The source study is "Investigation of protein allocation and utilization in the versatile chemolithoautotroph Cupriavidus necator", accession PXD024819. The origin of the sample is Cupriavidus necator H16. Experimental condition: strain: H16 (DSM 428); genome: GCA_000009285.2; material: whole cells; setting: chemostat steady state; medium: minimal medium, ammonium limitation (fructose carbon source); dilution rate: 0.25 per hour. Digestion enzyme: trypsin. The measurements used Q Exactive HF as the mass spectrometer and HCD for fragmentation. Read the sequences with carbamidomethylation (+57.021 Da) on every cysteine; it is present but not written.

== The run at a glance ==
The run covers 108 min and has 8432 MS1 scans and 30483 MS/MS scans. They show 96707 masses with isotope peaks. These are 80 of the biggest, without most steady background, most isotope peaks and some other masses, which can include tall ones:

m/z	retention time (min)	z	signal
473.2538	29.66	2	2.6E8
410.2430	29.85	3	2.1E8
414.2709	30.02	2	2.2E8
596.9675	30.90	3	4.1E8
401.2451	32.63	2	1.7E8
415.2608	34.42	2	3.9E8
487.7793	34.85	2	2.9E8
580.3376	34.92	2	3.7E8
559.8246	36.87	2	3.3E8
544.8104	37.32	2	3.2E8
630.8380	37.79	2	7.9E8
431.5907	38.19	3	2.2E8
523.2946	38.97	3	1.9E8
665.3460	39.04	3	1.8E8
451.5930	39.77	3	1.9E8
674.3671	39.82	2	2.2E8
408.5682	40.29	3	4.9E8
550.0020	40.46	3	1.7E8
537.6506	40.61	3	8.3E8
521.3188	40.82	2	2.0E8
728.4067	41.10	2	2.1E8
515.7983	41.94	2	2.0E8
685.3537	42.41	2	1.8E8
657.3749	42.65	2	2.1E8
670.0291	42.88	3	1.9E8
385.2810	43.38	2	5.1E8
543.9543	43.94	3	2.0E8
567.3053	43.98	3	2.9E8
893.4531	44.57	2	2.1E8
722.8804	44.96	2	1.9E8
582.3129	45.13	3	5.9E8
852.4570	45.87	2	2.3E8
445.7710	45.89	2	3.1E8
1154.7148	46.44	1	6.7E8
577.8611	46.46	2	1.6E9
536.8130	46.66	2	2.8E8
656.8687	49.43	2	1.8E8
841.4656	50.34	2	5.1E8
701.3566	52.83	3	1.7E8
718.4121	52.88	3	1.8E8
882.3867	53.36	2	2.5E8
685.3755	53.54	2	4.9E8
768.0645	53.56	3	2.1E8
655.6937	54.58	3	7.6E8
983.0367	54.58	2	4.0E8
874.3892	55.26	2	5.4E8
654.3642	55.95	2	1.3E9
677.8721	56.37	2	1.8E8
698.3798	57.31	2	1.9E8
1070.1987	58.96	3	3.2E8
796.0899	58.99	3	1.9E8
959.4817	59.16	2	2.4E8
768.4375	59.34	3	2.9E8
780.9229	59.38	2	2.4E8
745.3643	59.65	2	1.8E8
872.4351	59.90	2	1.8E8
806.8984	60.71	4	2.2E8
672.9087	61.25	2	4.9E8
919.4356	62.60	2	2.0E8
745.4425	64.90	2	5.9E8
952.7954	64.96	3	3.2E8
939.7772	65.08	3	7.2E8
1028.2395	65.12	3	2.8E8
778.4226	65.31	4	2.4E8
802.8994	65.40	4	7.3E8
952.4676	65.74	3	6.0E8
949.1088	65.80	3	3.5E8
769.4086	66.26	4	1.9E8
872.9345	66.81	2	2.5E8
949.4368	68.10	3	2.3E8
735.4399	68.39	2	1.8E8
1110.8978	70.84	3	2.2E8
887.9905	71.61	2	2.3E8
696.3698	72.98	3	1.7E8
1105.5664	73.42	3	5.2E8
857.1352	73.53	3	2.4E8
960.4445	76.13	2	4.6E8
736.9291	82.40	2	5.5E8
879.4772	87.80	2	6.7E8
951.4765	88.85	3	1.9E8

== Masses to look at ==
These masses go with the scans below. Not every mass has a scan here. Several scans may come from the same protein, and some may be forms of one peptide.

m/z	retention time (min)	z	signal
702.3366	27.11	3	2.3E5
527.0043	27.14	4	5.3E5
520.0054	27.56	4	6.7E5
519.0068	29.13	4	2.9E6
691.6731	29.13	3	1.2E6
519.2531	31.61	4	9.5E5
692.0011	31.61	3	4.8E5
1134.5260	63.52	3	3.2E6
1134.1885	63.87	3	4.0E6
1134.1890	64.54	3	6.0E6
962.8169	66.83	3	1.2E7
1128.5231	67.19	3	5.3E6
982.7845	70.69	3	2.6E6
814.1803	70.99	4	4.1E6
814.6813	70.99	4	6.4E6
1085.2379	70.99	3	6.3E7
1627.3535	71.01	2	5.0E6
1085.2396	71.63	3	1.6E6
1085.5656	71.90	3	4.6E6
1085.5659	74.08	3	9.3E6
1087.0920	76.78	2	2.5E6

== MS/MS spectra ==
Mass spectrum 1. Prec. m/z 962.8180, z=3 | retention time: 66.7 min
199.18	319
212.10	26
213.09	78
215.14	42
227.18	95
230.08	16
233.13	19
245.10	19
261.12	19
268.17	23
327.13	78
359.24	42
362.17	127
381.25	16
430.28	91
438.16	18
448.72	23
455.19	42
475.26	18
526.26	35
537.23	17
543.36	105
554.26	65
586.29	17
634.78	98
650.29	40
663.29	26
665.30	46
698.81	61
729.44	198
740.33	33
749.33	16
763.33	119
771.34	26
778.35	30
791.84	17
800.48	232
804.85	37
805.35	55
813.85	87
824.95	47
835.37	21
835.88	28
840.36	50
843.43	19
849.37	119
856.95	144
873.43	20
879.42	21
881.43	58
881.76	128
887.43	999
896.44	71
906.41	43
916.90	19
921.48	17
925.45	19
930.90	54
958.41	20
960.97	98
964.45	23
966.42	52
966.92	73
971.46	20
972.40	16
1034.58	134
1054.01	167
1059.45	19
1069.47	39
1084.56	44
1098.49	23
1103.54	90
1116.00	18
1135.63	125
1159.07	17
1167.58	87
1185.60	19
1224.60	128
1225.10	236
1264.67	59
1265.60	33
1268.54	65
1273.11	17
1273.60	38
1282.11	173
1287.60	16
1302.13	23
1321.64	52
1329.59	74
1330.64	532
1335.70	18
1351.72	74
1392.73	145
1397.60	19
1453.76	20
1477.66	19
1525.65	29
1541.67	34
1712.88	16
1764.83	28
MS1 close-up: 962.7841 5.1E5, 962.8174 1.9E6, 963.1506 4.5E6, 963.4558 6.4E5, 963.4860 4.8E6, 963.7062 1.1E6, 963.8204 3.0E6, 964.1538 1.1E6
Peptide matches:
1) LIPN(deam)NQVWRPCDGAETAYAWLAALR: fair, 75%
2) LIPNN(deam)QVWRPCDGAETAYAWLAALR: speculative, 25%
From: Transketolase, chromosomal (cbbTC, P21725)
Assigned peaks under the best match: 887.43 = y23+++; 1330.64 = y23++; 199.18 = a2; 1225.10 = y21++ isotope; 800.48 = y7; 729.44 = y6; 1282.11 = y22++; 1054.01 = y18++; 1392.73 = y13; 1034.58 = y9; 1224.60 = y21++; 1135.63 = y10; 543.36 = y5; 960.97 = y17++; 227.18 = b2; 430.28 = y4; 1103.54 = y19++; 1167.58 = y20++; 327.13 = int PN(deam)N; 213.09 = int PN(deam); 554.26 = int PN(deam)NQV; 1264.67 = y11; 1321.64 = y23-H2O++; 455.19 = int PN(deam)NQ; 359.24 = y3; 1273.60 = y22-NH3++; 740.33 = int PN(deam)NQVW; 1764.83 = y16; 1335.70 = y12; 1273.11 = y22-H2O++; 1159.07 = y20-NH3++; 230.08 = int N(deam)N

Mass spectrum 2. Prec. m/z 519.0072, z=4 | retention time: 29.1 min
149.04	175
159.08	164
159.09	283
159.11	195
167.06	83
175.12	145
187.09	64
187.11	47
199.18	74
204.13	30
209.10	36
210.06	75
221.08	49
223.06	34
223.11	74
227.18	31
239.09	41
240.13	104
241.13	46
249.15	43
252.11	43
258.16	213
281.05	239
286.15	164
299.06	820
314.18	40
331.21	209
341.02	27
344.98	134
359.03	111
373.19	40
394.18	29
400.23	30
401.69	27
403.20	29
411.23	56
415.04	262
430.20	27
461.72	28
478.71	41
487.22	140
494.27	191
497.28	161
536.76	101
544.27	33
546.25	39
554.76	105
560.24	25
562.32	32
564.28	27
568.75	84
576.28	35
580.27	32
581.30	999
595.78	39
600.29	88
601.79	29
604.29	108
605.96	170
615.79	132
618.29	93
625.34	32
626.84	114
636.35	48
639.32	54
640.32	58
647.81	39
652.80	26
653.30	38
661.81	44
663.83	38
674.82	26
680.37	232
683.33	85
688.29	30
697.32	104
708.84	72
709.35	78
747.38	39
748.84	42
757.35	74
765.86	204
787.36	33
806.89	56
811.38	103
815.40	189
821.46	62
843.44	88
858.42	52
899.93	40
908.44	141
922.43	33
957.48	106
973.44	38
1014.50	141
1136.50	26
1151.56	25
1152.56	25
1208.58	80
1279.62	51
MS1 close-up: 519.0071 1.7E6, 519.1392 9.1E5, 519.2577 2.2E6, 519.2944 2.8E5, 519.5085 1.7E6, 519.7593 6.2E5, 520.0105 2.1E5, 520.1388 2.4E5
Peptide matches:
1) ASVWVNHAGHGNYVSYGVR: firm, 99%
From: Transketolase, chromosomal (cbbTC, P21725) (or a close relative)
Assigned peaks: 581.30 = y5; 159.09 = imm W; 680.37 = y6; 258.16 = int VW-CO; 331.21 = y3; 765.86 = y14++; 159.11 = int SV-CO; 494.27 = y4; 815.40 = y15++; 605.96 = y16+++; 159.08 = b2; 286.15 = int VW; 175.12 = y1; 1014.50 = y9; 908.44 = y16++; 615.79 = b12++; 957.48 = y8; 240.13 = b3-H2O; 697.32 = b13++; 843.44 = y7; 1208.58 = y11; 709.35 = y13++ isotope; 757.35 = y14-NH3++; 708.84 = y13++; 640.32 = y12++; 806.89 = y15-NH3++; 1279.62 = y12; 187.11 = int SV; 252.11 = int NH; 314.18 = y3-NH3; 373.19 = int SVW; 899.93 = y16-NH3++; 209.10 = int HA; 576.28 = y10++; 564.28 = y5-NH3; 1152.56 = y10 isotope; 1151.56 = y10

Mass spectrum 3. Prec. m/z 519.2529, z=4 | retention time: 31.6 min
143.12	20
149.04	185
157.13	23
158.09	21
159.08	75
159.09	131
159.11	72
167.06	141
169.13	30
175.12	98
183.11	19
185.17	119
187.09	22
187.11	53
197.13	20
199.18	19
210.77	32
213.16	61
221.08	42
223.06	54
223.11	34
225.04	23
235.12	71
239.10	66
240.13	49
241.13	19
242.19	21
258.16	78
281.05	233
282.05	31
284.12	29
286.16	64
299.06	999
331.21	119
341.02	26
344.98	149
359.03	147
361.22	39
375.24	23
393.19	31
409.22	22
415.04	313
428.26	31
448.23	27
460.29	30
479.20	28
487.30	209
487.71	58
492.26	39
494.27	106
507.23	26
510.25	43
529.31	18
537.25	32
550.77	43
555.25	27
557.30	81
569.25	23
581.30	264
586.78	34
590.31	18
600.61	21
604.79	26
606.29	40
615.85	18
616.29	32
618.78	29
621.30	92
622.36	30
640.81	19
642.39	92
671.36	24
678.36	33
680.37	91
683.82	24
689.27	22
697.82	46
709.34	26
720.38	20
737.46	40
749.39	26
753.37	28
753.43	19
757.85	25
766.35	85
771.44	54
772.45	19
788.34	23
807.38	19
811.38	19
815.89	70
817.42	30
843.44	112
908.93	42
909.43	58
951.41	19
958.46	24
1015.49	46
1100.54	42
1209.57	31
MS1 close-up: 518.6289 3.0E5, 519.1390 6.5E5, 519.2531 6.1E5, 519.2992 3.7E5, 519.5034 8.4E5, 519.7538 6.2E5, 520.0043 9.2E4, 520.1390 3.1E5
Against scan 2, this peptide measures about 0.98 Da heavier. Recurring here: scan 2's b2, y1, y3, y4, y5, y6 and y7. Shifted by that mass, divided by the ion's charge: that scan's b12++ to 616.29, b13++ to 697.82, y8 to 958.46, y9 to 1015.49, y11 to 1209.57.
Peptide matches:
1) ASVWVNHAGHGN(deam)YVSYGVR: firm, 98%
From: Transketolase, chromosomal (cbbTC, P21725) (or a close relative)
Assigned peaks: 581.30 = y5; 159.09 = imm W; 331.21 = y3; 843.44 = y7; 494.27 = y4; 175.12 = y1; 680.37 = y6; 766.35 = y14++; 159.08 = b2; 815.89 = y15++; 909.43 = y16++ isotope; 240.13 = b3-H2O; 1015.49 = y9; 697.82 = b13++; 908.93 = y16++; 606.29 = y16+++; 616.29 = b12++; 1209.57 = y11; 709.34 = y13++; 757.85 = y14-NH3++; 958.46 = y8; 158.09 = y1-NH3; 640.81 = y12++; 807.38 = y15-NH3++

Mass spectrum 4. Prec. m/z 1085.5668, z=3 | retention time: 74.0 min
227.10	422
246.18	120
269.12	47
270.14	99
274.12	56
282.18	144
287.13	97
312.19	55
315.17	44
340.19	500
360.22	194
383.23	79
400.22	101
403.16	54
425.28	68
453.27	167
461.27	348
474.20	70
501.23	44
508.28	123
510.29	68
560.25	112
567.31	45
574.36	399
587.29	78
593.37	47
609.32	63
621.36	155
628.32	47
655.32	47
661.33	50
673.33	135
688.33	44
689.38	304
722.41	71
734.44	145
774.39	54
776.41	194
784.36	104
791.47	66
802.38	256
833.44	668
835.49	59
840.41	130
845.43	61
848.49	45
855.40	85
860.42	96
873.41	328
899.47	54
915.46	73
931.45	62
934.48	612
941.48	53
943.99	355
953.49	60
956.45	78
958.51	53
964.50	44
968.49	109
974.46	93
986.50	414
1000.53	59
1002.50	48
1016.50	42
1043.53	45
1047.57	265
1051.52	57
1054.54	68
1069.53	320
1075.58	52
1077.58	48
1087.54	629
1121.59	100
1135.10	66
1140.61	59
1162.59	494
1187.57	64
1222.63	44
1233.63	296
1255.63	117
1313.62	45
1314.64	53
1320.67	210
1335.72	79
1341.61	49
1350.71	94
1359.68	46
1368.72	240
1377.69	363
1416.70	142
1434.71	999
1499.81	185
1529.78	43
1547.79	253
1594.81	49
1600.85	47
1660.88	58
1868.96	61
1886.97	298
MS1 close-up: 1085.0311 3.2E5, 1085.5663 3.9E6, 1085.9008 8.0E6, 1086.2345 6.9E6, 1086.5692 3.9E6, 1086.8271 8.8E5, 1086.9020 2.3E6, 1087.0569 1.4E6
Peptide matches:
1) ASQLCLEALTPALPELLGGSADLTGSN(deam)LTNVK: firm, 99%
From: Transketolase, chromosomal (cbbTC, P21725) (or a close relative)
Assigned peaks: 1434.71 = y15; 833.44 = y8; 1087.54 = b10; 934.48 = y9; 340.19 = int LPE; 1162.59 = y11; 227.10 = int PE; 986.50 = b9; 574.36 = y5; 1377.69 = y14; 943.99 = y19++; 461.27 = y4; 873.41 = b8; 1069.53 = b10-H2O; 689.38 = y6; 1886.97 = y19; 1233.63 = y12; 1047.57 = y10; 802.38 = b7; 1547.79 = y16; 1368.72 = b13; 1320.67 = y13; 360.22 = y3; 776.41 = y7; 453.27 = int LPEL; 621.36 = int PALPEL; 282.18 = int PAL; 1416.70 = y15-H2O; 673.33 = b6; 508.28 = int PALPE; 246.18 = y2; 1255.63 = b12; 560.25 = b5; 968.49 = b9-H2O; 784.36 = b7-H2O; 400.22 = b4; 270.14 = int TPA; 287.13 = b3; 1350.71 = b13-H2O; 855.40 = b8-H2O; 383.23 = int ALTP; 474.20 = int CLEA; 510.29 = int PELLG; 1135.10 = y23++; 1868.96 = y19-H2O; 1000.53 = y20++; 1660.88 = y17; 274.12 = int LC; 312.19 = int LTP; 403.16 = int CLE; 1075.58 = y22-H2O++; 1594.81 = b15; 269.12 = b3-H2O; 655.32 = b6-H2O; 1359.68 = y14-H2O; 315.17 = int TNV; 1529.78 = y16-H2O

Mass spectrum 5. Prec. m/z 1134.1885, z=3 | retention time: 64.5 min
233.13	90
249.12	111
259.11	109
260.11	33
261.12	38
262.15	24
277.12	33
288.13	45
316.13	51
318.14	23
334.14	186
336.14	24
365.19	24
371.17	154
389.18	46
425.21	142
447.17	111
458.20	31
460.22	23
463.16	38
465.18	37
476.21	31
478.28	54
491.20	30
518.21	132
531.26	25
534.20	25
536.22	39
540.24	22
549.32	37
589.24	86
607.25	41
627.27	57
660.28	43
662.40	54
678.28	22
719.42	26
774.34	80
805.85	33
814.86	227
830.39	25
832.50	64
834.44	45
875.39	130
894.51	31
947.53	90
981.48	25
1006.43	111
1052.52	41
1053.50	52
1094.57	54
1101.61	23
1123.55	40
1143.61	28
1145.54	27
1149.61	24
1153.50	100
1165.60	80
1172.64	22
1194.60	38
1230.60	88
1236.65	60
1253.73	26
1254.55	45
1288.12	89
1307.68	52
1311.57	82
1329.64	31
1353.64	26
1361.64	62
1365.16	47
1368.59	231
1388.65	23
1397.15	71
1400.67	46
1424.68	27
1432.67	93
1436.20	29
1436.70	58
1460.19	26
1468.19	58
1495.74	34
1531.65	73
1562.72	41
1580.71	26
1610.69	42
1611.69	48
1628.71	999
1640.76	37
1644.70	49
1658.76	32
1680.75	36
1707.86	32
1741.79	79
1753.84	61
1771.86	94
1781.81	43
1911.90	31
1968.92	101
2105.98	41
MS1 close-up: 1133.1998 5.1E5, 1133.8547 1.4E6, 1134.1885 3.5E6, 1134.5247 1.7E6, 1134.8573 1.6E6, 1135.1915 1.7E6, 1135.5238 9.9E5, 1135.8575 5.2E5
Peptide matches:
1) EFGMAAAM(ox)N(deam)GIALHGGLIPYGGTFMTFSDYSR via the M+1 peak: good, 90%
From: Transketolase, chromosomal (cbbTC, P21725)
Assigned peaks: 1628.71 = y14; 1368.59 = y12; 814.86 = y14++; 334.14 = b3; 425.21 = y3; 518.21 = b5-H2O; 875.39 = y7; 447.17 = b4-H2O; 1006.43 = y8; 249.12 = a2; 259.11 = b2-H2O; 1968.92 = y18; 1153.50 = y9; 1771.86 = b18; 1432.67 = y27++; 233.13 = int PY-CO; 1288.12 = y24++; 1230.60 = y23++; 589.24 = b6-H2O; 1311.57 = y11; 774.34 = y6; 1741.79 = y15; 1531.65 = y13; 1397.15 = y26++; 1361.64 = y25++; 1753.84 = b18-H2O; 1468.19 = y28++; 1436.70 = y28-CH4SO++ isotope; 627.27 = y5; 1053.50 = y19++; 316.13 = b3-H2O; 1611.69 = y14-NH3; 1365.16 = y26-CH4SO++; 1400.67 = y27-CH4SO++; 1254.55 = y10; 660.28 = b7-H2O; 1610.69 = y14-H2O; 2105.98 = y19; 607.25 = b6; 536.22 = b5; 261.12 = int PY; 465.18 = b4; 1640.76 = b17-H2O; 805.85 = y14-H2O++; 277.12 = b2; 260.11 = int GMA; 1658.76 = b17; 1707.86 = b18-CH4SO; 1911.90 = y17; 476.21 = int PYGGT; 1329.64 = y25-CH4SO++; 1436.20 = y28-CH4SO++; 336.14 = int FGM; 365.19 = int LHGG; 262.15 = y2; 318.14 = int PYG; 1388.65 = y26-NH3++; 540.24 = y4

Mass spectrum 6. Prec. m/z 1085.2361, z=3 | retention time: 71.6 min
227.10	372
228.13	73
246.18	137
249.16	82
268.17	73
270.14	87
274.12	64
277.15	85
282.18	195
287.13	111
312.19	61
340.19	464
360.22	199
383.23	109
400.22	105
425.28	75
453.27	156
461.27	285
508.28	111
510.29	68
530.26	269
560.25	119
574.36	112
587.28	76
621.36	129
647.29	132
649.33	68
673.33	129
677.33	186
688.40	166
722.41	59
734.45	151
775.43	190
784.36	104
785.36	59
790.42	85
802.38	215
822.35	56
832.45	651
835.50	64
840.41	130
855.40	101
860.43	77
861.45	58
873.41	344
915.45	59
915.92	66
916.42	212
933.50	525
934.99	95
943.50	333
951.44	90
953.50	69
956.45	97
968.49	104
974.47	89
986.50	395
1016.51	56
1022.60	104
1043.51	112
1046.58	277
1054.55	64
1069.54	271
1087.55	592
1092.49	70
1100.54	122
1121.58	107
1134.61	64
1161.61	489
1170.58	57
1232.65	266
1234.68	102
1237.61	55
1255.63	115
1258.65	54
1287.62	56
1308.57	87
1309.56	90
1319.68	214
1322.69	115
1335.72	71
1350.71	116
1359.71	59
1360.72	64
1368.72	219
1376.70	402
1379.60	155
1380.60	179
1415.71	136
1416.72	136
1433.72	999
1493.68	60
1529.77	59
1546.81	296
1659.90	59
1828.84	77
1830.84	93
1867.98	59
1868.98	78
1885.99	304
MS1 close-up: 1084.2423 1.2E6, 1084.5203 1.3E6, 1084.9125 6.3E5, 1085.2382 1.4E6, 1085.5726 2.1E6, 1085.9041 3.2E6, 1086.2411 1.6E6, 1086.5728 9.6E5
Relative to scan 4, this peptide measures about 0.99 Da lighter. The peaks in common include scan 4's b9, b10, b12, b13, y2, y3, y4 and y5. Moved by the same mass: that scan's y6 to 688.40, y7 to 775.43, y8 to 832.45, y9 to 933.50, y10 to 1046.58.
Peptide matches:
1) ASQLCLEALTPALPELLGGSADLTGSNLTNVK: firm, 99%
From: Transketolase, chromosomal (cbbTC, P21725) (or a close relative)
Assigned peaks: 1433.72 = y15; 832.45 = y8; 1087.55 = b10; 933.50 = y9; 1161.61 = y11; 340.19 = int LPE; 1376.70 = y14; 986.50 = b9; 227.10 = int PE; 873.41 = b8; 943.50 = y19++; 1885.99 = y19; 1546.81 = y16; 461.27 = y4; 1046.58 = y10; 1069.54 = b10-H2O; 1232.65 = y12; 1368.72 = b13; 802.38 = b7; 1319.68 = y13; 360.22 = y3; 282.18 = int PAL; 775.43 = y7; 688.40 = y6; 453.27 = int LPEL; 246.18 = y2; 1416.72 = y15-H2O isotope; 1415.71 = y15-H2O; 621.36 = int PALPEL; 673.33 = b6; 560.25 = b5; 1350.71 = b13-H2O; 1255.63 = b12; 574.36 = y5; 508.28 = int PALPE; 287.13 = b3; 383.23 = int ALTP; 400.22 = b4; 784.36 = b7-H2O; 968.49 = b9-H2O; 855.40 = b8-H2O; 934.99 = y19-NH3++; 270.14 = int TPA; 1868.98 = y19-NH3; 228.13 = int NL; 510.29 = int PELLG; 274.12 = int LC; 1134.61 = y23++; 312.19 = int LTP; 1529.77 = y16-NH3; 785.36 = b7-NH3; 1659.90 = y17; 1867.98 = y19-H2O; 1237.61 = b12-H2O

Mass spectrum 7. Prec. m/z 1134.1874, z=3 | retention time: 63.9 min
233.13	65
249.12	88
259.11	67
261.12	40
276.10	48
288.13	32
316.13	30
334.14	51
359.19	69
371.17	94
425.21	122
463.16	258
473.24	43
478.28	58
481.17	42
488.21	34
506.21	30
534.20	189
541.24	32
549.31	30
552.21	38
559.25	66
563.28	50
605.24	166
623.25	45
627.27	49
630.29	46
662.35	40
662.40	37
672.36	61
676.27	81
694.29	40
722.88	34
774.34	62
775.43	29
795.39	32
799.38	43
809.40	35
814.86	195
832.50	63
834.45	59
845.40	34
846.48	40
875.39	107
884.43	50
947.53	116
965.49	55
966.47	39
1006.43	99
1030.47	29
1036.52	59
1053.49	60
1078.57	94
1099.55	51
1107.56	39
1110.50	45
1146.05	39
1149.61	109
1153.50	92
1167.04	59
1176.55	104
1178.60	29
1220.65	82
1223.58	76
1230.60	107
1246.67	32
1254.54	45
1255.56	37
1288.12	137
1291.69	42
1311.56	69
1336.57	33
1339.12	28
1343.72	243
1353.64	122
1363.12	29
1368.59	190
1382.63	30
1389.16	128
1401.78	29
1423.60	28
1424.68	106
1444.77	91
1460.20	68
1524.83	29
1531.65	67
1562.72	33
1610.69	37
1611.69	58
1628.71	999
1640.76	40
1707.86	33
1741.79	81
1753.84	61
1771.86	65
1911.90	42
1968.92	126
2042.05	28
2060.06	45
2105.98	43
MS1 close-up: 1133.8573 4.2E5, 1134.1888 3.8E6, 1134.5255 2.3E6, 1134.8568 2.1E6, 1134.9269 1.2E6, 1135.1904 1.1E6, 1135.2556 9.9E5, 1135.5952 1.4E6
Peptide matches:
1) EFGM(ox)AAAMN(deam)GIALHGGLIPYGGTFMTFSDYSR via the M+1 peak: good, 90%
From: Transketolase, chromosomal (cbbTC, P21725)
Assigned peaks: 1628.71 = y14; 463.16 = b4-H2O; 814.86 = y14++; 1368.59 = y12; 534.20 = b5-H2O; 605.24 = b6-H2O; 1288.12 = y24++; 1389.16 = y26++; 1968.92 = y18; 1353.64 = y25++; 425.21 = y3; 875.39 = y7; 1230.60 = y23++; 1424.68 = y27++; 1006.43 = y8; 1153.50 = y9; 249.12 = a2; 1741.79 = y15; 676.27 = b7-H2O; 1311.56 = y11; 1460.20 = y28++; 259.11 = b2-H2O; 1531.65 = y13; 559.25 = b6-CH4SO; 233.13 = int PY-CO; 1771.86 = b18; 774.34 = y6; 1753.84 = b18-H2O; 1053.49 = y19++; 1611.69 = y14-NH3; 334.14 = b3; 627.27 = y5; 276.10 = int GM(ox)A; 630.29 = b7-CH4SO; 1254.54 = y10; 623.25 = b6; 2105.98 = y19; 481.17 = b4; 1911.90 = y17; 694.29 = b7; 261.12 = int PY; 1640.76 = b17-H2O; 552.21 = b5; 1610.69 = y14-H2O; 488.21 = b5-CH4SO; 1707.86 = b18-CH4SO; 316.13 = b3-H2O

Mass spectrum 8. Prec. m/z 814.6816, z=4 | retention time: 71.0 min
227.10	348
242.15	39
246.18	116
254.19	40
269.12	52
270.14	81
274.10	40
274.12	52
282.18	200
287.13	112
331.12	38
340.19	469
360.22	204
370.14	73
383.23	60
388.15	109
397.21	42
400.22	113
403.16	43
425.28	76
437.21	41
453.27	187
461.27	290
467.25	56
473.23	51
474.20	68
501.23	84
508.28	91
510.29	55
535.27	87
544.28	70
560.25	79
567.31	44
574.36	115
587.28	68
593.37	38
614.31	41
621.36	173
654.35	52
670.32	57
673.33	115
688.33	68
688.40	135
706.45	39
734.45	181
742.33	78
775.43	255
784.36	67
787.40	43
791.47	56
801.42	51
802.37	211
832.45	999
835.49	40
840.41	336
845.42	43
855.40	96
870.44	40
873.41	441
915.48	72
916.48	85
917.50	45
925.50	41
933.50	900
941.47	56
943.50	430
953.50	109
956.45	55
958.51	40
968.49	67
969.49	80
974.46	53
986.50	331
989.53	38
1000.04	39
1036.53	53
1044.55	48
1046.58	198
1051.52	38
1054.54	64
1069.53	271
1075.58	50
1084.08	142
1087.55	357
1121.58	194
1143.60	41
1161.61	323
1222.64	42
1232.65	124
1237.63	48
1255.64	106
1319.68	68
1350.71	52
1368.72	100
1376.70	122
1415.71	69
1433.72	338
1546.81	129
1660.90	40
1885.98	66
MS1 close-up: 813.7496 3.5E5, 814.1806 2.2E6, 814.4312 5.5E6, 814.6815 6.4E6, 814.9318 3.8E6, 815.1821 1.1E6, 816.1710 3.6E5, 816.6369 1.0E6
Peptide matches:
1) ASQLCLEALTPALPELLGGSADLTGSNLTNVK via the M+2 peak: firm, 99%
From: Transketolase, chromosomal (cbbTC, P21725) (or a close relative)
Assigned peaks: 832.45 = y8; 933.50 = y9; 340.19 = int LPE; 873.41 = b8; 943.50 = y19++; 1087.55 = b10; 227.10 = int PE; 1433.72 = y15; 986.50 = b9; 1161.61 = y11; 461.27 = y4; 1069.53 = b10-H2O; 775.43 = y7; 802.37 = b7; 360.22 = y3; 282.18 = int PAL; 1046.58 = y10; 453.27 = int LPEL; 621.36 = int PALPEL; 1084.08 = y22++; 688.40 = y6; 1546.81 = y16; 1232.65 = y12; 1376.70 = y14; 246.18 = y2; 574.36 = y5; 673.33 = b6; 400.22 = b4; 287.13 = b3; 1255.64 = b12; 1368.72 = b13; 855.40 = b8-H2O; 508.28 = int PALPE; 916.48 = y9-NH3; 270.14 = int TPA; 969.49 = b9-H2O isotope; 560.25 = b5; 1415.71 = y15-H2O; 1319.68 = y13; 474.20 = int CLEA; 968.49 = b9-H2O; 784.36 = b7-H2O; 1885.98 = y19; 383.23 = int ALTP; 467.25 = y9++; 510.29 = int PELLG; 269.12 = b3-H2O; 1350.71 = b13-H2O; 274.12 = int LC; 1075.58 = y22-NH3++; 1237.63 = b12-H2O; 567.31 = int PELLGG; 403.16 = int CLE; 845.42 = a8; 1143.60 = y11-H2O; 274.10 = int SAD; 958.51 = a9; 242.15 = int QL; 1000.04 = y20++; 331.12 = int GSAD

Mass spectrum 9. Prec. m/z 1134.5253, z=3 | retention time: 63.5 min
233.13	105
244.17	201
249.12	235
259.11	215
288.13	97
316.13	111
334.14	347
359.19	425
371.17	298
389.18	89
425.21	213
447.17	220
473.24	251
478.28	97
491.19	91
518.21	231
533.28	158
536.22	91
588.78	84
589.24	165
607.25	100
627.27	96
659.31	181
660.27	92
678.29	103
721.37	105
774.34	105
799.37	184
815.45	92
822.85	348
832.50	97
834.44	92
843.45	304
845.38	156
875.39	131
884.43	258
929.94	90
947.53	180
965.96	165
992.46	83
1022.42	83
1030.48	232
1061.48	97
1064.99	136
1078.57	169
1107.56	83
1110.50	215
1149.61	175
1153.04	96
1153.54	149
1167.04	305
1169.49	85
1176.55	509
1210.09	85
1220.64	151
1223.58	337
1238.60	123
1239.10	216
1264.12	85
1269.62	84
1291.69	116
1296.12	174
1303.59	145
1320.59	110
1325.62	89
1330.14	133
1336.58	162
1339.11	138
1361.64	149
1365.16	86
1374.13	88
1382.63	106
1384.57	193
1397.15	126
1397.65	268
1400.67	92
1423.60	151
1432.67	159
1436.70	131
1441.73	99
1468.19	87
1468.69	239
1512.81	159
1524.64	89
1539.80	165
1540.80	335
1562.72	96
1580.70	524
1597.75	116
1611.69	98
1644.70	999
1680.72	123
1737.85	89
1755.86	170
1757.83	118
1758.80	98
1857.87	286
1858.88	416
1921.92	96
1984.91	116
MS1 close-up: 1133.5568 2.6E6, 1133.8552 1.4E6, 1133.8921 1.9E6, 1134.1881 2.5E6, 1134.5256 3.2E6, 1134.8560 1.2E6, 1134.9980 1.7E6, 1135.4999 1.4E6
Peptide matches:
1) EFGMAAAMN(deam)GIALHGGLIPYGGTFM(ox)TFSDYSR via the M+2 peak: good, 90%
From: Transketolase, chromosomal (cbbTC, P21725)
Assigned peaks: 1644.70 = y14; 1580.70 = y14-CH4SO; 822.85 = y14++; 334.14 = b3; 1397.65 = y26++ isotope; 1468.69 = y28++ isotope; 249.12 = a2; 518.21 = b5-H2O; 447.17 = b4-H2O; 1239.10 = y23++ isotope; 259.11 = b2-H2O; 425.21 = y3; 1384.57 = y12; 1296.12 = y24++; 1755.86 = b18; 589.24 = b6-H2O; 1432.67 = y27++; 1361.64 = y25++; 1153.54 = y21++; 875.39 = y7; 1397.15 = y26++; 1238.60 = y23++; 1984.91 = y18; 316.13 = b3-H2O; 1320.59 = y12-CH4SO; 774.34 = y6; 678.29 = b7; 607.25 = b6; 1061.48 = y19++; 627.27 = y5; 660.27 = b7-H2O; 1400.67 = y27-CH4SO++; 536.22 = b5; 1737.85 = b18-H2O; 1468.19 = y28++; 1365.16 = y26-CH4SO++; 1169.49 = y9; 1264.12 = y24-CH4SO++; 1210.09 = y22++; 1022.42 = y8

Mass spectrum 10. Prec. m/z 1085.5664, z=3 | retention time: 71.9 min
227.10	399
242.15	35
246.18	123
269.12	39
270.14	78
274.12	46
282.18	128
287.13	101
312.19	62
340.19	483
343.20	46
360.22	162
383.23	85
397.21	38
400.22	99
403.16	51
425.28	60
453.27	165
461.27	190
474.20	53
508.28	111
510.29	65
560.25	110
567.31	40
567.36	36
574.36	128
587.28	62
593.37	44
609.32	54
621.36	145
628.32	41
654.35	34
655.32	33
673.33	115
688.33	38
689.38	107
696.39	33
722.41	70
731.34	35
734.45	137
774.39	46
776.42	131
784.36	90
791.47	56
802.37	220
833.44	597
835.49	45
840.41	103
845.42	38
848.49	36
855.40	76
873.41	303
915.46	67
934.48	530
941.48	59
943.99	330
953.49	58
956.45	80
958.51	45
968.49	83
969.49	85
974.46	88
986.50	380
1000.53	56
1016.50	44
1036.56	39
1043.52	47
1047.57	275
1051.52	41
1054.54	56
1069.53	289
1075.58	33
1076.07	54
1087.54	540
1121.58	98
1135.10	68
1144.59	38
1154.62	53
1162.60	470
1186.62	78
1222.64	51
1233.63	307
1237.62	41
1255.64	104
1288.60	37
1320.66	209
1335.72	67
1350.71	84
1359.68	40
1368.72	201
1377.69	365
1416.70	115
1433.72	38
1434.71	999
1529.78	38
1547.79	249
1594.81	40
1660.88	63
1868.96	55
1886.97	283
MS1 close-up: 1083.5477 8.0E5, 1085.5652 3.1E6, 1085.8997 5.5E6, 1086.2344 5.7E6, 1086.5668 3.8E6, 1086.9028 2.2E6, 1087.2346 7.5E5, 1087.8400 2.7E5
Same precursor as scan 4, but 2 min earlier. Recurring here: that scan's y14, y15, y16, y17, y19, y19++, y20++ and y23++.
Peptide matches:
1) ASQLCLEALTPALPELLGGSADLTGSN(deam)LTNVK: firm, 99%
From: Transketolase, chromosomal (cbbTC, P21725) (or a close relative)
Assigned peaks: 1434.71 = y15; 833.44 = y8; 1087.54 = b10; 934.48 = y9; 340.19 = int LPE; 1162.60 = y11; 227.10 = int PE; 986.50 = b9; 1377.69 = y14; 943.99 = y19++; 1233.63 = y12; 873.41 = b8; 1069.53 = b10-H2O; 1886.97 = y19; 1047.57 = y10; 1547.79 = y16; 802.37 = b7; 1320.66 = y13; 1368.72 = b13; 461.27 = y4; 453.27 = int LPEL; 360.22 = y3; 621.36 = int PALPEL; 776.42 = y7; 282.18 = int PAL; 574.36 = y5; 246.18 = y2; 673.33 = b6; 1416.70 = y15-H2O; 508.28 = int PALPE; 560.25 = b5; 689.38 = y6; 1255.64 = b12; 287.13 = b3; 400.22 = b4; 784.36 = b7-H2O; 383.23 = int ALTP; 969.49 = b9-H2O isotope; 1350.71 = b13-H2O; 968.49 = b9-H2O; 270.14 = int TPA; 855.40 = b8-H2O; 1135.10 = y23++; 510.29 = int PELLG; 1660.88 = y17; 312.19 = int LTP; 1000.53 = y20++; 1868.96 = y19-H2O; 474.20 = int CLEA; 403.16 = int CLE; 343.20 = y3-NH3; 274.12 = int LC; 774.39 = a7; 1237.62 = b12-H2O; 1359.68 = y14-H2O; 1594.81 = b15; 269.12 = b3-H2O; 1144.59 = y11-H2O; 845.42 = a8; 1529.78 = y16-H2O; 242.15 = int QL; 655.32 = b6-H2O

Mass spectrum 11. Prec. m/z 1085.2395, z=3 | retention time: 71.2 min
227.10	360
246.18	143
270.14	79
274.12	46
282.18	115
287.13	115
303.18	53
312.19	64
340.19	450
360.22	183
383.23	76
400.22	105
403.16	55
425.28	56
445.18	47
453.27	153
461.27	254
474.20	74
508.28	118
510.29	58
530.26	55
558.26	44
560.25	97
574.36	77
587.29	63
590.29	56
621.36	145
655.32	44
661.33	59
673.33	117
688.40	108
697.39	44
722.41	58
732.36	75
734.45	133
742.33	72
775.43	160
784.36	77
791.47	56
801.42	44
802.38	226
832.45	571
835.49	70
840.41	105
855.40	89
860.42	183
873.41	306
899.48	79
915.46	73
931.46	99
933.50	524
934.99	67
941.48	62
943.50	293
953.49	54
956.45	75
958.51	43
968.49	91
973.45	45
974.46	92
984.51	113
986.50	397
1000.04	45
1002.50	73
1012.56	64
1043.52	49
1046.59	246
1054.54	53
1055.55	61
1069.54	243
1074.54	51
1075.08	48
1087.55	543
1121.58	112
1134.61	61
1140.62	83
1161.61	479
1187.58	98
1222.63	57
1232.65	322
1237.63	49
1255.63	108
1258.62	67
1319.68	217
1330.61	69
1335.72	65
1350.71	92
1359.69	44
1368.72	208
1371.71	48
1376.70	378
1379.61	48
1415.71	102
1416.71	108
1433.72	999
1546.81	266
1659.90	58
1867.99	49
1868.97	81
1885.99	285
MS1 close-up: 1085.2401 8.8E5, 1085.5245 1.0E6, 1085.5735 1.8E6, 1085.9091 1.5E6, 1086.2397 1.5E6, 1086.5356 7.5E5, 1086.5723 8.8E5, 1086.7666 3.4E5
The same precursor as scan 6 and at about the same time. Recurring here: that scan's y13, y14, y15, y16, y17, y19, y19++ and y23++.
Peptide matches:
1) ASQLCLEALTPALPELLGGSADLTGSNLTNVK: firm, 99%
From: Transketolase, chromosomal (cbbTC, P21725) (or a close relative)
Assigned peaks: 1433.72 = y15; 832.45 = y8; 1087.55 = b10; 933.50 = y9; 1161.61 = y11; 340.19 = int LPE; 986.50 = b9; 1376.70 = y14; 227.10 = int PE; 1232.65 = y12; 873.41 = b8; 943.50 = y19++; 1885.99 = y19; 1546.81 = y16; 461.27 = y4; 1046.59 = y10; 1069.54 = b10-H2O; 802.38 = b7; 1319.68 = y13; 1368.72 = b13; 360.22 = y3; 775.43 = y7; 453.27 = int LPEL; 621.36 = int PALPEL; 246.18 = y2; 508.28 = int PALPE; 673.33 = b6; 287.13 = b3; 282.18 = int PAL; 688.40 = y6; 1416.71 = y15-H2O isotope; 1255.63 = b12; 400.22 = b4; 1415.71 = y15-H2O; 560.25 = b5; 1350.71 = b13-H2O; 968.49 = b9-H2O; 855.40 = b8-H2O; 1868.97 = y19-NH3; 270.14 = int TPA; 784.36 = b7-H2O; 574.36 = y5; 383.23 = int ALTP; 474.20 = int CLEA; 934.99 = y19-NH3++; 312.19 = int LTP; 1134.61 = y23++; 510.29 = int PELLG; 1659.90 = y17; 403.16 = int CLE; 1867.99 = y19-H2O; 1237.63 = b12-H2O; 1075.08 = y22-H2O++; 274.12 = int LC; 1000.04 = y20++; 1359.69 = y14-NH3; 655.32 = b6-H2O

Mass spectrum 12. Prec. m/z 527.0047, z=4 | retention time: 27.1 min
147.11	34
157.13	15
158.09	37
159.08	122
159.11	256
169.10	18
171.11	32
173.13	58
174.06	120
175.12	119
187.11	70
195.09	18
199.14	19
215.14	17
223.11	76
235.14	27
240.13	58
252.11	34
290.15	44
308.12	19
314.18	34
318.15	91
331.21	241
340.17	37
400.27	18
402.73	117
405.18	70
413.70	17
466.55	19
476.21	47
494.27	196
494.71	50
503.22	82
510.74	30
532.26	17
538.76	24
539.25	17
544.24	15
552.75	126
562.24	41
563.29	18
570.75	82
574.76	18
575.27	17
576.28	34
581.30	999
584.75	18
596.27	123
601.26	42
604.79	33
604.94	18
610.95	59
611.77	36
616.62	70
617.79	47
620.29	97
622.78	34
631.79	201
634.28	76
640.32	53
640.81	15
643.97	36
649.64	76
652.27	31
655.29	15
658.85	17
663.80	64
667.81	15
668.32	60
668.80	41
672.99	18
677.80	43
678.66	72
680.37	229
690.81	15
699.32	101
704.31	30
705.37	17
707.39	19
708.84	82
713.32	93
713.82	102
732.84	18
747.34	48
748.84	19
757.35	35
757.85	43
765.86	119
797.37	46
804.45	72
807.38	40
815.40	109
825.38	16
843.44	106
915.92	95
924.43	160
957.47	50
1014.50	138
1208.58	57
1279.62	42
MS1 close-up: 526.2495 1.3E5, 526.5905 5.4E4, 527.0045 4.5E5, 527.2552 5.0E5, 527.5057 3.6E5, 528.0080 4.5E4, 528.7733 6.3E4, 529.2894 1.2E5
Against scan 2, this peptide measures about 31.99 Da heavier. Shared peaks include that scan's y9, y10++, y11, y12, y12++, y13++, y14++ and y15++. Shifted by that mass, divided by the ion's charge: that scan's b12++ to 631.79, b13++ to 713.32, y16++ to 924.43, y16+++ to 616.62.
Peptide matches:
1) ASVW(diox)VNHAGHGNYVSYGVR: good, 90%
From: Transketolase, chromosomal (cbbTC, P21725) (or a close relative)
Assigned peaks: 581.30 = y5; 159.11 = int SV-CO; 331.21 = y3; 680.37 = y6; 631.79 = b12++; 494.27 = y4; 924.43 = y16++; 1014.50 = y9; 159.08 = b2; 765.86 = y14++; 175.12 = y1; 815.40 = y15++; 843.44 = y7; 713.82 = b13++ isotope; 915.92 = y16-NH3++; 713.32 = b13++; 318.15 = int VW(diox); 708.84 = y13++; 649.64 = y17+++; 678.66 = y18+++; 616.62 = y16+++; 187.11 = int SV; 405.18 = int SVW(diox); 240.13 = b3-H2O; 1208.58 = y11; 640.32 = y12++; 957.47 = y8; 476.21 = b4; 797.37 = b15-H2O++; 290.15 = int VW(diox)-CO; 757.85 = y14-NH3++ isotope; 1279.62 = y12; 158.09 = y1-NH3; 757.35 = y14-NH3++; 576.28 = y10++; 252.11 = int NH; 622.78 = b12-H2O++; 314.18 = y3-NH3; 604.79 = y11++; 704.31 = b13-H2O++; 308.12 = int SYG; 563.29 = y5-H2O; 195.09 = int GH; 169.10 = int SV-H2O; 574.76 = b11++

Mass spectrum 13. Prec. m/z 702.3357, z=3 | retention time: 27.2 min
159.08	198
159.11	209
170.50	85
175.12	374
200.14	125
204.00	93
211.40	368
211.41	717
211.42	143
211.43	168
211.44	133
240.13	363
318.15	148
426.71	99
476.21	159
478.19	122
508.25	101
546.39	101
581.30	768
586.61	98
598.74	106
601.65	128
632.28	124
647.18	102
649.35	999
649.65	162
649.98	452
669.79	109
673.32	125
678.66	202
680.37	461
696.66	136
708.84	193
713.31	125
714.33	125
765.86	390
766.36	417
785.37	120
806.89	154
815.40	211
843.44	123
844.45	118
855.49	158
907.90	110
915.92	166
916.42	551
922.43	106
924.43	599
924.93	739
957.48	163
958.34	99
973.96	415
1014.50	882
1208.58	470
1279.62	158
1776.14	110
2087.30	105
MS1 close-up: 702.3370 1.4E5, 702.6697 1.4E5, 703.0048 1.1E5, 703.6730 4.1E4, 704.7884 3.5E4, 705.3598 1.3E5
The same neutral mass as scan 12, at another charge and at about the same time. Recurring here: scan 12's y11, y12, y13++, y14++, y15++, y16++, y17+++ and y18+++.
Peptide matches:
1) ASVW(diox)VNHAGHGNYVSYGVR: good, 90%
From: Transketolase, chromosomal (cbbTC, P21725) (or a close relative)
Assigned peaks: 1014.50 = y9; 581.30 = y5; 924.93 = y16++ isotope; 924.43 = y16++; 916.42 = b17++; 1208.58 = y11; 680.37 = y6; 766.36 = y14++ isotope; 973.96 = y17++; 765.86 = y14++; 175.12 = y1; 240.13 = b3-H2O; 815.40 = y15++; 678.66 = y18+++; 159.08 = b2; 708.84 = y13++; 915.92 = y16-NH3++; 957.48 = y8; 649.65 = y17+++; 476.21 = b4; 1279.62 = y12; 806.89 = y15-NH3++; 318.15 = int VW(diox); 696.66 = p-NH3+++; 713.31 = b13++; 843.44 = y7; 907.90 = b17-NH3++

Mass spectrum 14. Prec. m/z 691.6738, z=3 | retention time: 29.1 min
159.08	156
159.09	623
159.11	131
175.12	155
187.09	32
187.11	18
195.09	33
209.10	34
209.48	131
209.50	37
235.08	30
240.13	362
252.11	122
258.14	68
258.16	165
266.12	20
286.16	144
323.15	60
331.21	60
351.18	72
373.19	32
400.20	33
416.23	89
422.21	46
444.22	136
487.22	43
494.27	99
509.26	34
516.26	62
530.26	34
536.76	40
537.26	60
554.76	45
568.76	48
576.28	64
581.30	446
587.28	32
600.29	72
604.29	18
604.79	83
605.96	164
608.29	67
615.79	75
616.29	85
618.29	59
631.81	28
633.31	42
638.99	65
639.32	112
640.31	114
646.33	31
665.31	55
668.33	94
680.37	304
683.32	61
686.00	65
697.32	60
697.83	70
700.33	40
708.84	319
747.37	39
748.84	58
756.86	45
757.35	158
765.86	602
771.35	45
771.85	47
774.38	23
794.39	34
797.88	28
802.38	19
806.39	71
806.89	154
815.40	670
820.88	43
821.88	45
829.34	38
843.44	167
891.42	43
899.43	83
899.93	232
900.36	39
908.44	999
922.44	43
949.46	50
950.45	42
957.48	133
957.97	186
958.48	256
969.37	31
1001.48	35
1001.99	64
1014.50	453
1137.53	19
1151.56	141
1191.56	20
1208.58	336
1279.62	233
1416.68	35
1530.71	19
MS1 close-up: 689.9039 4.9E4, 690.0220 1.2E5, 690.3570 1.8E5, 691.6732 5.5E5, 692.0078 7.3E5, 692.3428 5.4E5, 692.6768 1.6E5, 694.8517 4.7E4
The same neutral mass as scan 2, at another charge and at about the same time. Shared peaks include that scan's y11, y12, y12++, y13++, y14++, y15++, y16++ and y16+++.
Peptide matches:
1) ASVWVNHAGHGNYVSYGVR: firm, 99%
From: Transketolase, chromosomal (cbbTC, P21725) (or a close relative)
Assigned peaks: 908.44 = y16++; 815.40 = y15++; 159.09 = imm W; 765.86 = y14++; 1014.50 = y9; 581.30 = y5; 240.13 = b3-H2O; 1208.58 = y11; 708.84 = y13++; 680.37 = y6; 958.48 = y17++ isotope; 1279.62 = y12; 899.93 = y16-NH3++; 957.97 = y17++; 843.44 = y7; 258.16 = int VW-CO; 605.96 = y16+++; 757.35 = y14-NH3++; 159.08 = b2; 175.12 = y1; 806.89 = y15-NH3++; 286.16 = int VW; 1151.56 = y10; 444.22 = b4; 957.48 = y8; 159.11 = int SV-CO; 252.11 = int NH; 640.31 = y12++; 639.32 = b6-H2O; 494.27 = y4; 416.23 = a4; 616.29 = b12++ isotope; 604.79 = y11++; 899.43 = y16-H2O++; 615.79 = b12++; 351.18 = int VNH; 806.39 = y15-H2O++; 697.83 = b13++ isotope; 258.14 = b3; 686.00 = p-NH3+++; 638.99 = y17+++; 576.28 = y10++; 1001.99 = y18++ isotope; 537.26 = int WVNH; 323.15 = int NHA; 697.32 = b13++; 331.21 = y3; 949.46 = y17-NH3++; 422.21 = int VNHA; 756.86 = y14-H2O++; 700.33 = y13-NH3++; 1001.48 = y18++; 1416.68 = y13; 209.10 = int HA; 530.26 = b10++; 794.39 = b7; 400.20 = int WVN; 195.09 = int GH; 373.19 = int SVW; 266.12 = int HAG; 1191.56 = y11-NH3; 1530.71 = y14; 187.11 = int SV

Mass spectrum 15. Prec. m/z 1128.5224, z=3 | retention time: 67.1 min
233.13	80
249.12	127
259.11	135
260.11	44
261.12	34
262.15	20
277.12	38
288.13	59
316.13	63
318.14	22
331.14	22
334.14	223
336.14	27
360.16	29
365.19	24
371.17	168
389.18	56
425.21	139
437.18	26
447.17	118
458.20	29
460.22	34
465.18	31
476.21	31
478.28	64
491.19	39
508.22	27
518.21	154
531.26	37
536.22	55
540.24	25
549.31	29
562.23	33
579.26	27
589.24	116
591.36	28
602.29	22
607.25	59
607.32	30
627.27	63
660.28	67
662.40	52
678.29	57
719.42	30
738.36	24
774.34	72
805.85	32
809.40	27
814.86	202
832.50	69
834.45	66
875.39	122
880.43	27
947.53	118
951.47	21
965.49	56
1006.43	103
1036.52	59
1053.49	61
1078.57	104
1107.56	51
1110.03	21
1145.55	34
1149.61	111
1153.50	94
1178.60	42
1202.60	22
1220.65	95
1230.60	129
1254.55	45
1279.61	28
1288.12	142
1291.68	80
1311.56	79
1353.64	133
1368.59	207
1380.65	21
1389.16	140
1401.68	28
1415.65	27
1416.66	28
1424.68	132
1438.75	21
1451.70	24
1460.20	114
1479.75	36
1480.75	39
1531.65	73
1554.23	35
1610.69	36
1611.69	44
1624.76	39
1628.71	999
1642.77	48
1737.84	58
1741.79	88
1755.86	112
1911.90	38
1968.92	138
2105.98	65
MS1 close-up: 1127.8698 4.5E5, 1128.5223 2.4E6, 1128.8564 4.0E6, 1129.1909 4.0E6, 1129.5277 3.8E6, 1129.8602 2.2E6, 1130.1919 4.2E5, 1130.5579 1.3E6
Peptide matches:
1) EFGMAAAMN(deam)GIALHGGLIPYGGTFMTFSDYSR: firm, 99%
From: Transketolase, chromosomal (cbbTC, P21725)
Assigned peaks: 1628.71 = y14; 334.14 = b3; 1368.59 = y12; 814.86 = y14++; 518.21 = b5-H2O; 1288.12 = y24++; 1389.16 = y26++; 425.21 = y3; 1968.92 = y18; 259.11 = b2-H2O; 1353.64 = y25++; 1424.68 = y27++; 1230.60 = y23++; 249.12 = a2; 875.39 = y7; 447.17 = b4-H2O; 589.24 = b6-H2O; 1460.20 = y28++; 1755.86 = b18; 1006.43 = y8; 1153.50 = y9; 1741.79 = y15; 233.13 = int PY-CO; 1311.56 = y11; 1531.65 = y13; 774.34 = y6; 660.28 = b7-H2O; 2105.98 = y19; 627.27 = y5; 316.13 = b3-H2O; 1053.49 = y19++; 607.25 = b6; 1737.84 = b18-H2O; 678.29 = b7; 536.22 = b5; 1642.77 = b17; 1254.55 = y10; 1611.69 = y14-NH3; 260.11 = int GMA; 1624.76 = b17-H2O; 277.12 = b2; 1911.90 = y17; 1610.69 = y14-H2O; 1554.23 = y30++; 1145.55 = y21++; 261.12 = int PY; 805.85 = y14-H2O++; 476.21 = int PYGGT; 465.18 = b4; 1416.66 = b14 isotope; 1279.61 = y24-NH3++; 336.14 = int FGM; 508.22 = a5; 1415.65 = b14; 579.26 = a6; 437.18 = a4; 540.24 = y4; 365.19 = int LHGG; 331.14 = int GMAA; 318.14 = int PYG; 1110.03 = y20++; 1380.65 = y26-NH3++; 262.15 = y2

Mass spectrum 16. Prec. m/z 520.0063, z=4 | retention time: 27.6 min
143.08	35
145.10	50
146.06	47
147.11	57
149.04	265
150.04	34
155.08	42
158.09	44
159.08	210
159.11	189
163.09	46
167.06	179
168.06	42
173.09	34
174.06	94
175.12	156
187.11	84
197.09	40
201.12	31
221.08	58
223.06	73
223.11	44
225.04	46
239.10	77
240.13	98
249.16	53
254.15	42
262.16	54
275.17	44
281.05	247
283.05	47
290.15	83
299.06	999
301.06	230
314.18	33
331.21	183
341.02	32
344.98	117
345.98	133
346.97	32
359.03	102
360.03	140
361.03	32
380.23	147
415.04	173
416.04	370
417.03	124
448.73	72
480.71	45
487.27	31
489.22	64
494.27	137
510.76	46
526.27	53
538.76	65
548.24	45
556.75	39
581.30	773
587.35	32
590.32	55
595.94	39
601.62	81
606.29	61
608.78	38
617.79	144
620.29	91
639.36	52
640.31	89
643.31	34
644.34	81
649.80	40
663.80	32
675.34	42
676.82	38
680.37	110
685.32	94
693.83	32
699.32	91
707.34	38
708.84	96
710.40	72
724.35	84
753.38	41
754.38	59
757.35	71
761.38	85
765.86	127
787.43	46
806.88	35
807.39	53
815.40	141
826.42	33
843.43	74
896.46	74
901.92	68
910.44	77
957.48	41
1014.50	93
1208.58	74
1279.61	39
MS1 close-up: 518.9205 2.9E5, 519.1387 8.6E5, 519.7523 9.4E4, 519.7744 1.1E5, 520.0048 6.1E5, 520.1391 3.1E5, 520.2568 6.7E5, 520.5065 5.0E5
Compared with scan 2, the neutral mass is about 4.00 Da heavier. The peaks in common include scan 2's y8, y9, y11, y12, y12++, y13++, y14++ and y15++. Moved by the same mass, divided by the ion's charge: that scan's b12++ to 617.79, b13++ to 699.32, y16++ to 910.44.
Peptide matches:
1) ASVW(kyn)VNHAGHGNYVSYGVR: good, 90%
From: Transketolase, chromosomal (cbbTC, P21725) (or a close relative)
Assigned peaks: 581.30 = y5; 159.08 = b2; 331.21 = y3; 175.12 = y1; 617.79 = b12++; 815.40 = y15++; 494.27 = y4; 765.86 = y14++; 680.37 = y6; 240.13 = b3-H2O; 708.84 = y13++; 1014.50 = y9; 699.32 = b13++; 640.31 = y12++; 910.44 = y16++; 843.43 = y7; 1208.58 = y11; 757.35 = y14-NH3++; 901.92 = y16-NH3++; 807.39 = y15-NH3++ isotope; 158.09 = y1-NH3; 957.48 = y8; 1279.61 = y12; 608.78 = b12-H2O++; 806.88 = y15-NH3++; 826.42 = y7-NH3; 314.18 = y3-NH3

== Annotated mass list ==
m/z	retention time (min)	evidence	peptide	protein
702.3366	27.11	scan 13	ASVW(diox)VNHAGHGNYVSYGVR	cbbTC (or a close relative)
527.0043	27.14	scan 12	ASVW(diox)VNHAGHGNYVSYGVR	cbbTC (or a close relative)
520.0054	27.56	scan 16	ASVW(kyn)VNHAGHGNYVSYGVR	cbbTC (or a close relative)
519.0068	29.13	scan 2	ASVWVNHAGHGNYVSYGVR	cbbTC (or a close relative)
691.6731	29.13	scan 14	ASVWVNHAGHGNYVSYGVR	cbbTC (or a close relative)
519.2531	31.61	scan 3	ASVWVNHAGHGN(deam)YVSYGVR	cbbTC (or a close relative)
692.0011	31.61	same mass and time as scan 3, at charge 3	ASVWVNHAGHGN(deam)YVSYGVR	cbbTC (or a close relative)
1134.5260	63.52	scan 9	EFGMAAAMN(deam)GIALHGGLIPYGGTFM(ox)TFSDYSR via the M+2 peak	cbbTC
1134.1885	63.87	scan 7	EFGM(ox)AAAMN(deam)GIALHGGLIPYGGTFMTFSDYSR via the M+1 peak	cbbTC
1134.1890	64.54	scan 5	EFGMAAAM(ox)N(deam)GIALHGGLIPYGGTFMTFSDYSR via the M+1 peak	cbbTC
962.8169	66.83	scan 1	LIPN(deam)NQVWRPCDGAETAYAWLAALR (site uncertain)	cbbTC
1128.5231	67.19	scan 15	EFGMAAAMN(deam)GIALHGGLIPYGGTFMTFSDYSR	cbbTC
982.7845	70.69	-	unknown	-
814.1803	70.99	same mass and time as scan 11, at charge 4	ASQLCLEALTPALPELLGGSADLTGSNLTNVK	cbbTC (or a close relative)
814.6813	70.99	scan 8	ASQLCLEALTPALPELLGGSADLTGSNLTNVK via the M+2 peak	cbbTC (or a close relative)
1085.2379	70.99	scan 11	ASQLCLEALTPALPELLGGSADLTGSNLTNVK	cbbTC (or a close relative)
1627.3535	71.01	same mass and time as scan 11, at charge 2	ASQLCLEALTPALPELLGGSADLTGSNLTNVK	cbbTC (or a close relative)
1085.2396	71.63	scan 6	ASQLCLEALTPALPELLGGSADLTGSNLTNVK	cbbTC (or a close relative)
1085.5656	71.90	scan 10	ASQLCLEALTPALPELLGGSADLTGSN(deam)LTNVK	cbbTC (or a close relative)
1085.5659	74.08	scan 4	ASQLCLEALTPALPELLGGSADLTGSN(deam)LTNVK	cbbTC (or a close relative)
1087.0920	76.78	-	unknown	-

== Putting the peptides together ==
- Scans 1, 2, 3, 4, 5, 6, 7, 8, 9, 10, 11, 12, 13, 14, 15 and 16: 4 peptides of Transketolase, chromosomal (cbbTC, P21725). These scans cover residues 366-448 and 490-514 of its 670 residues. 2 of the peptides could also come from a close relative.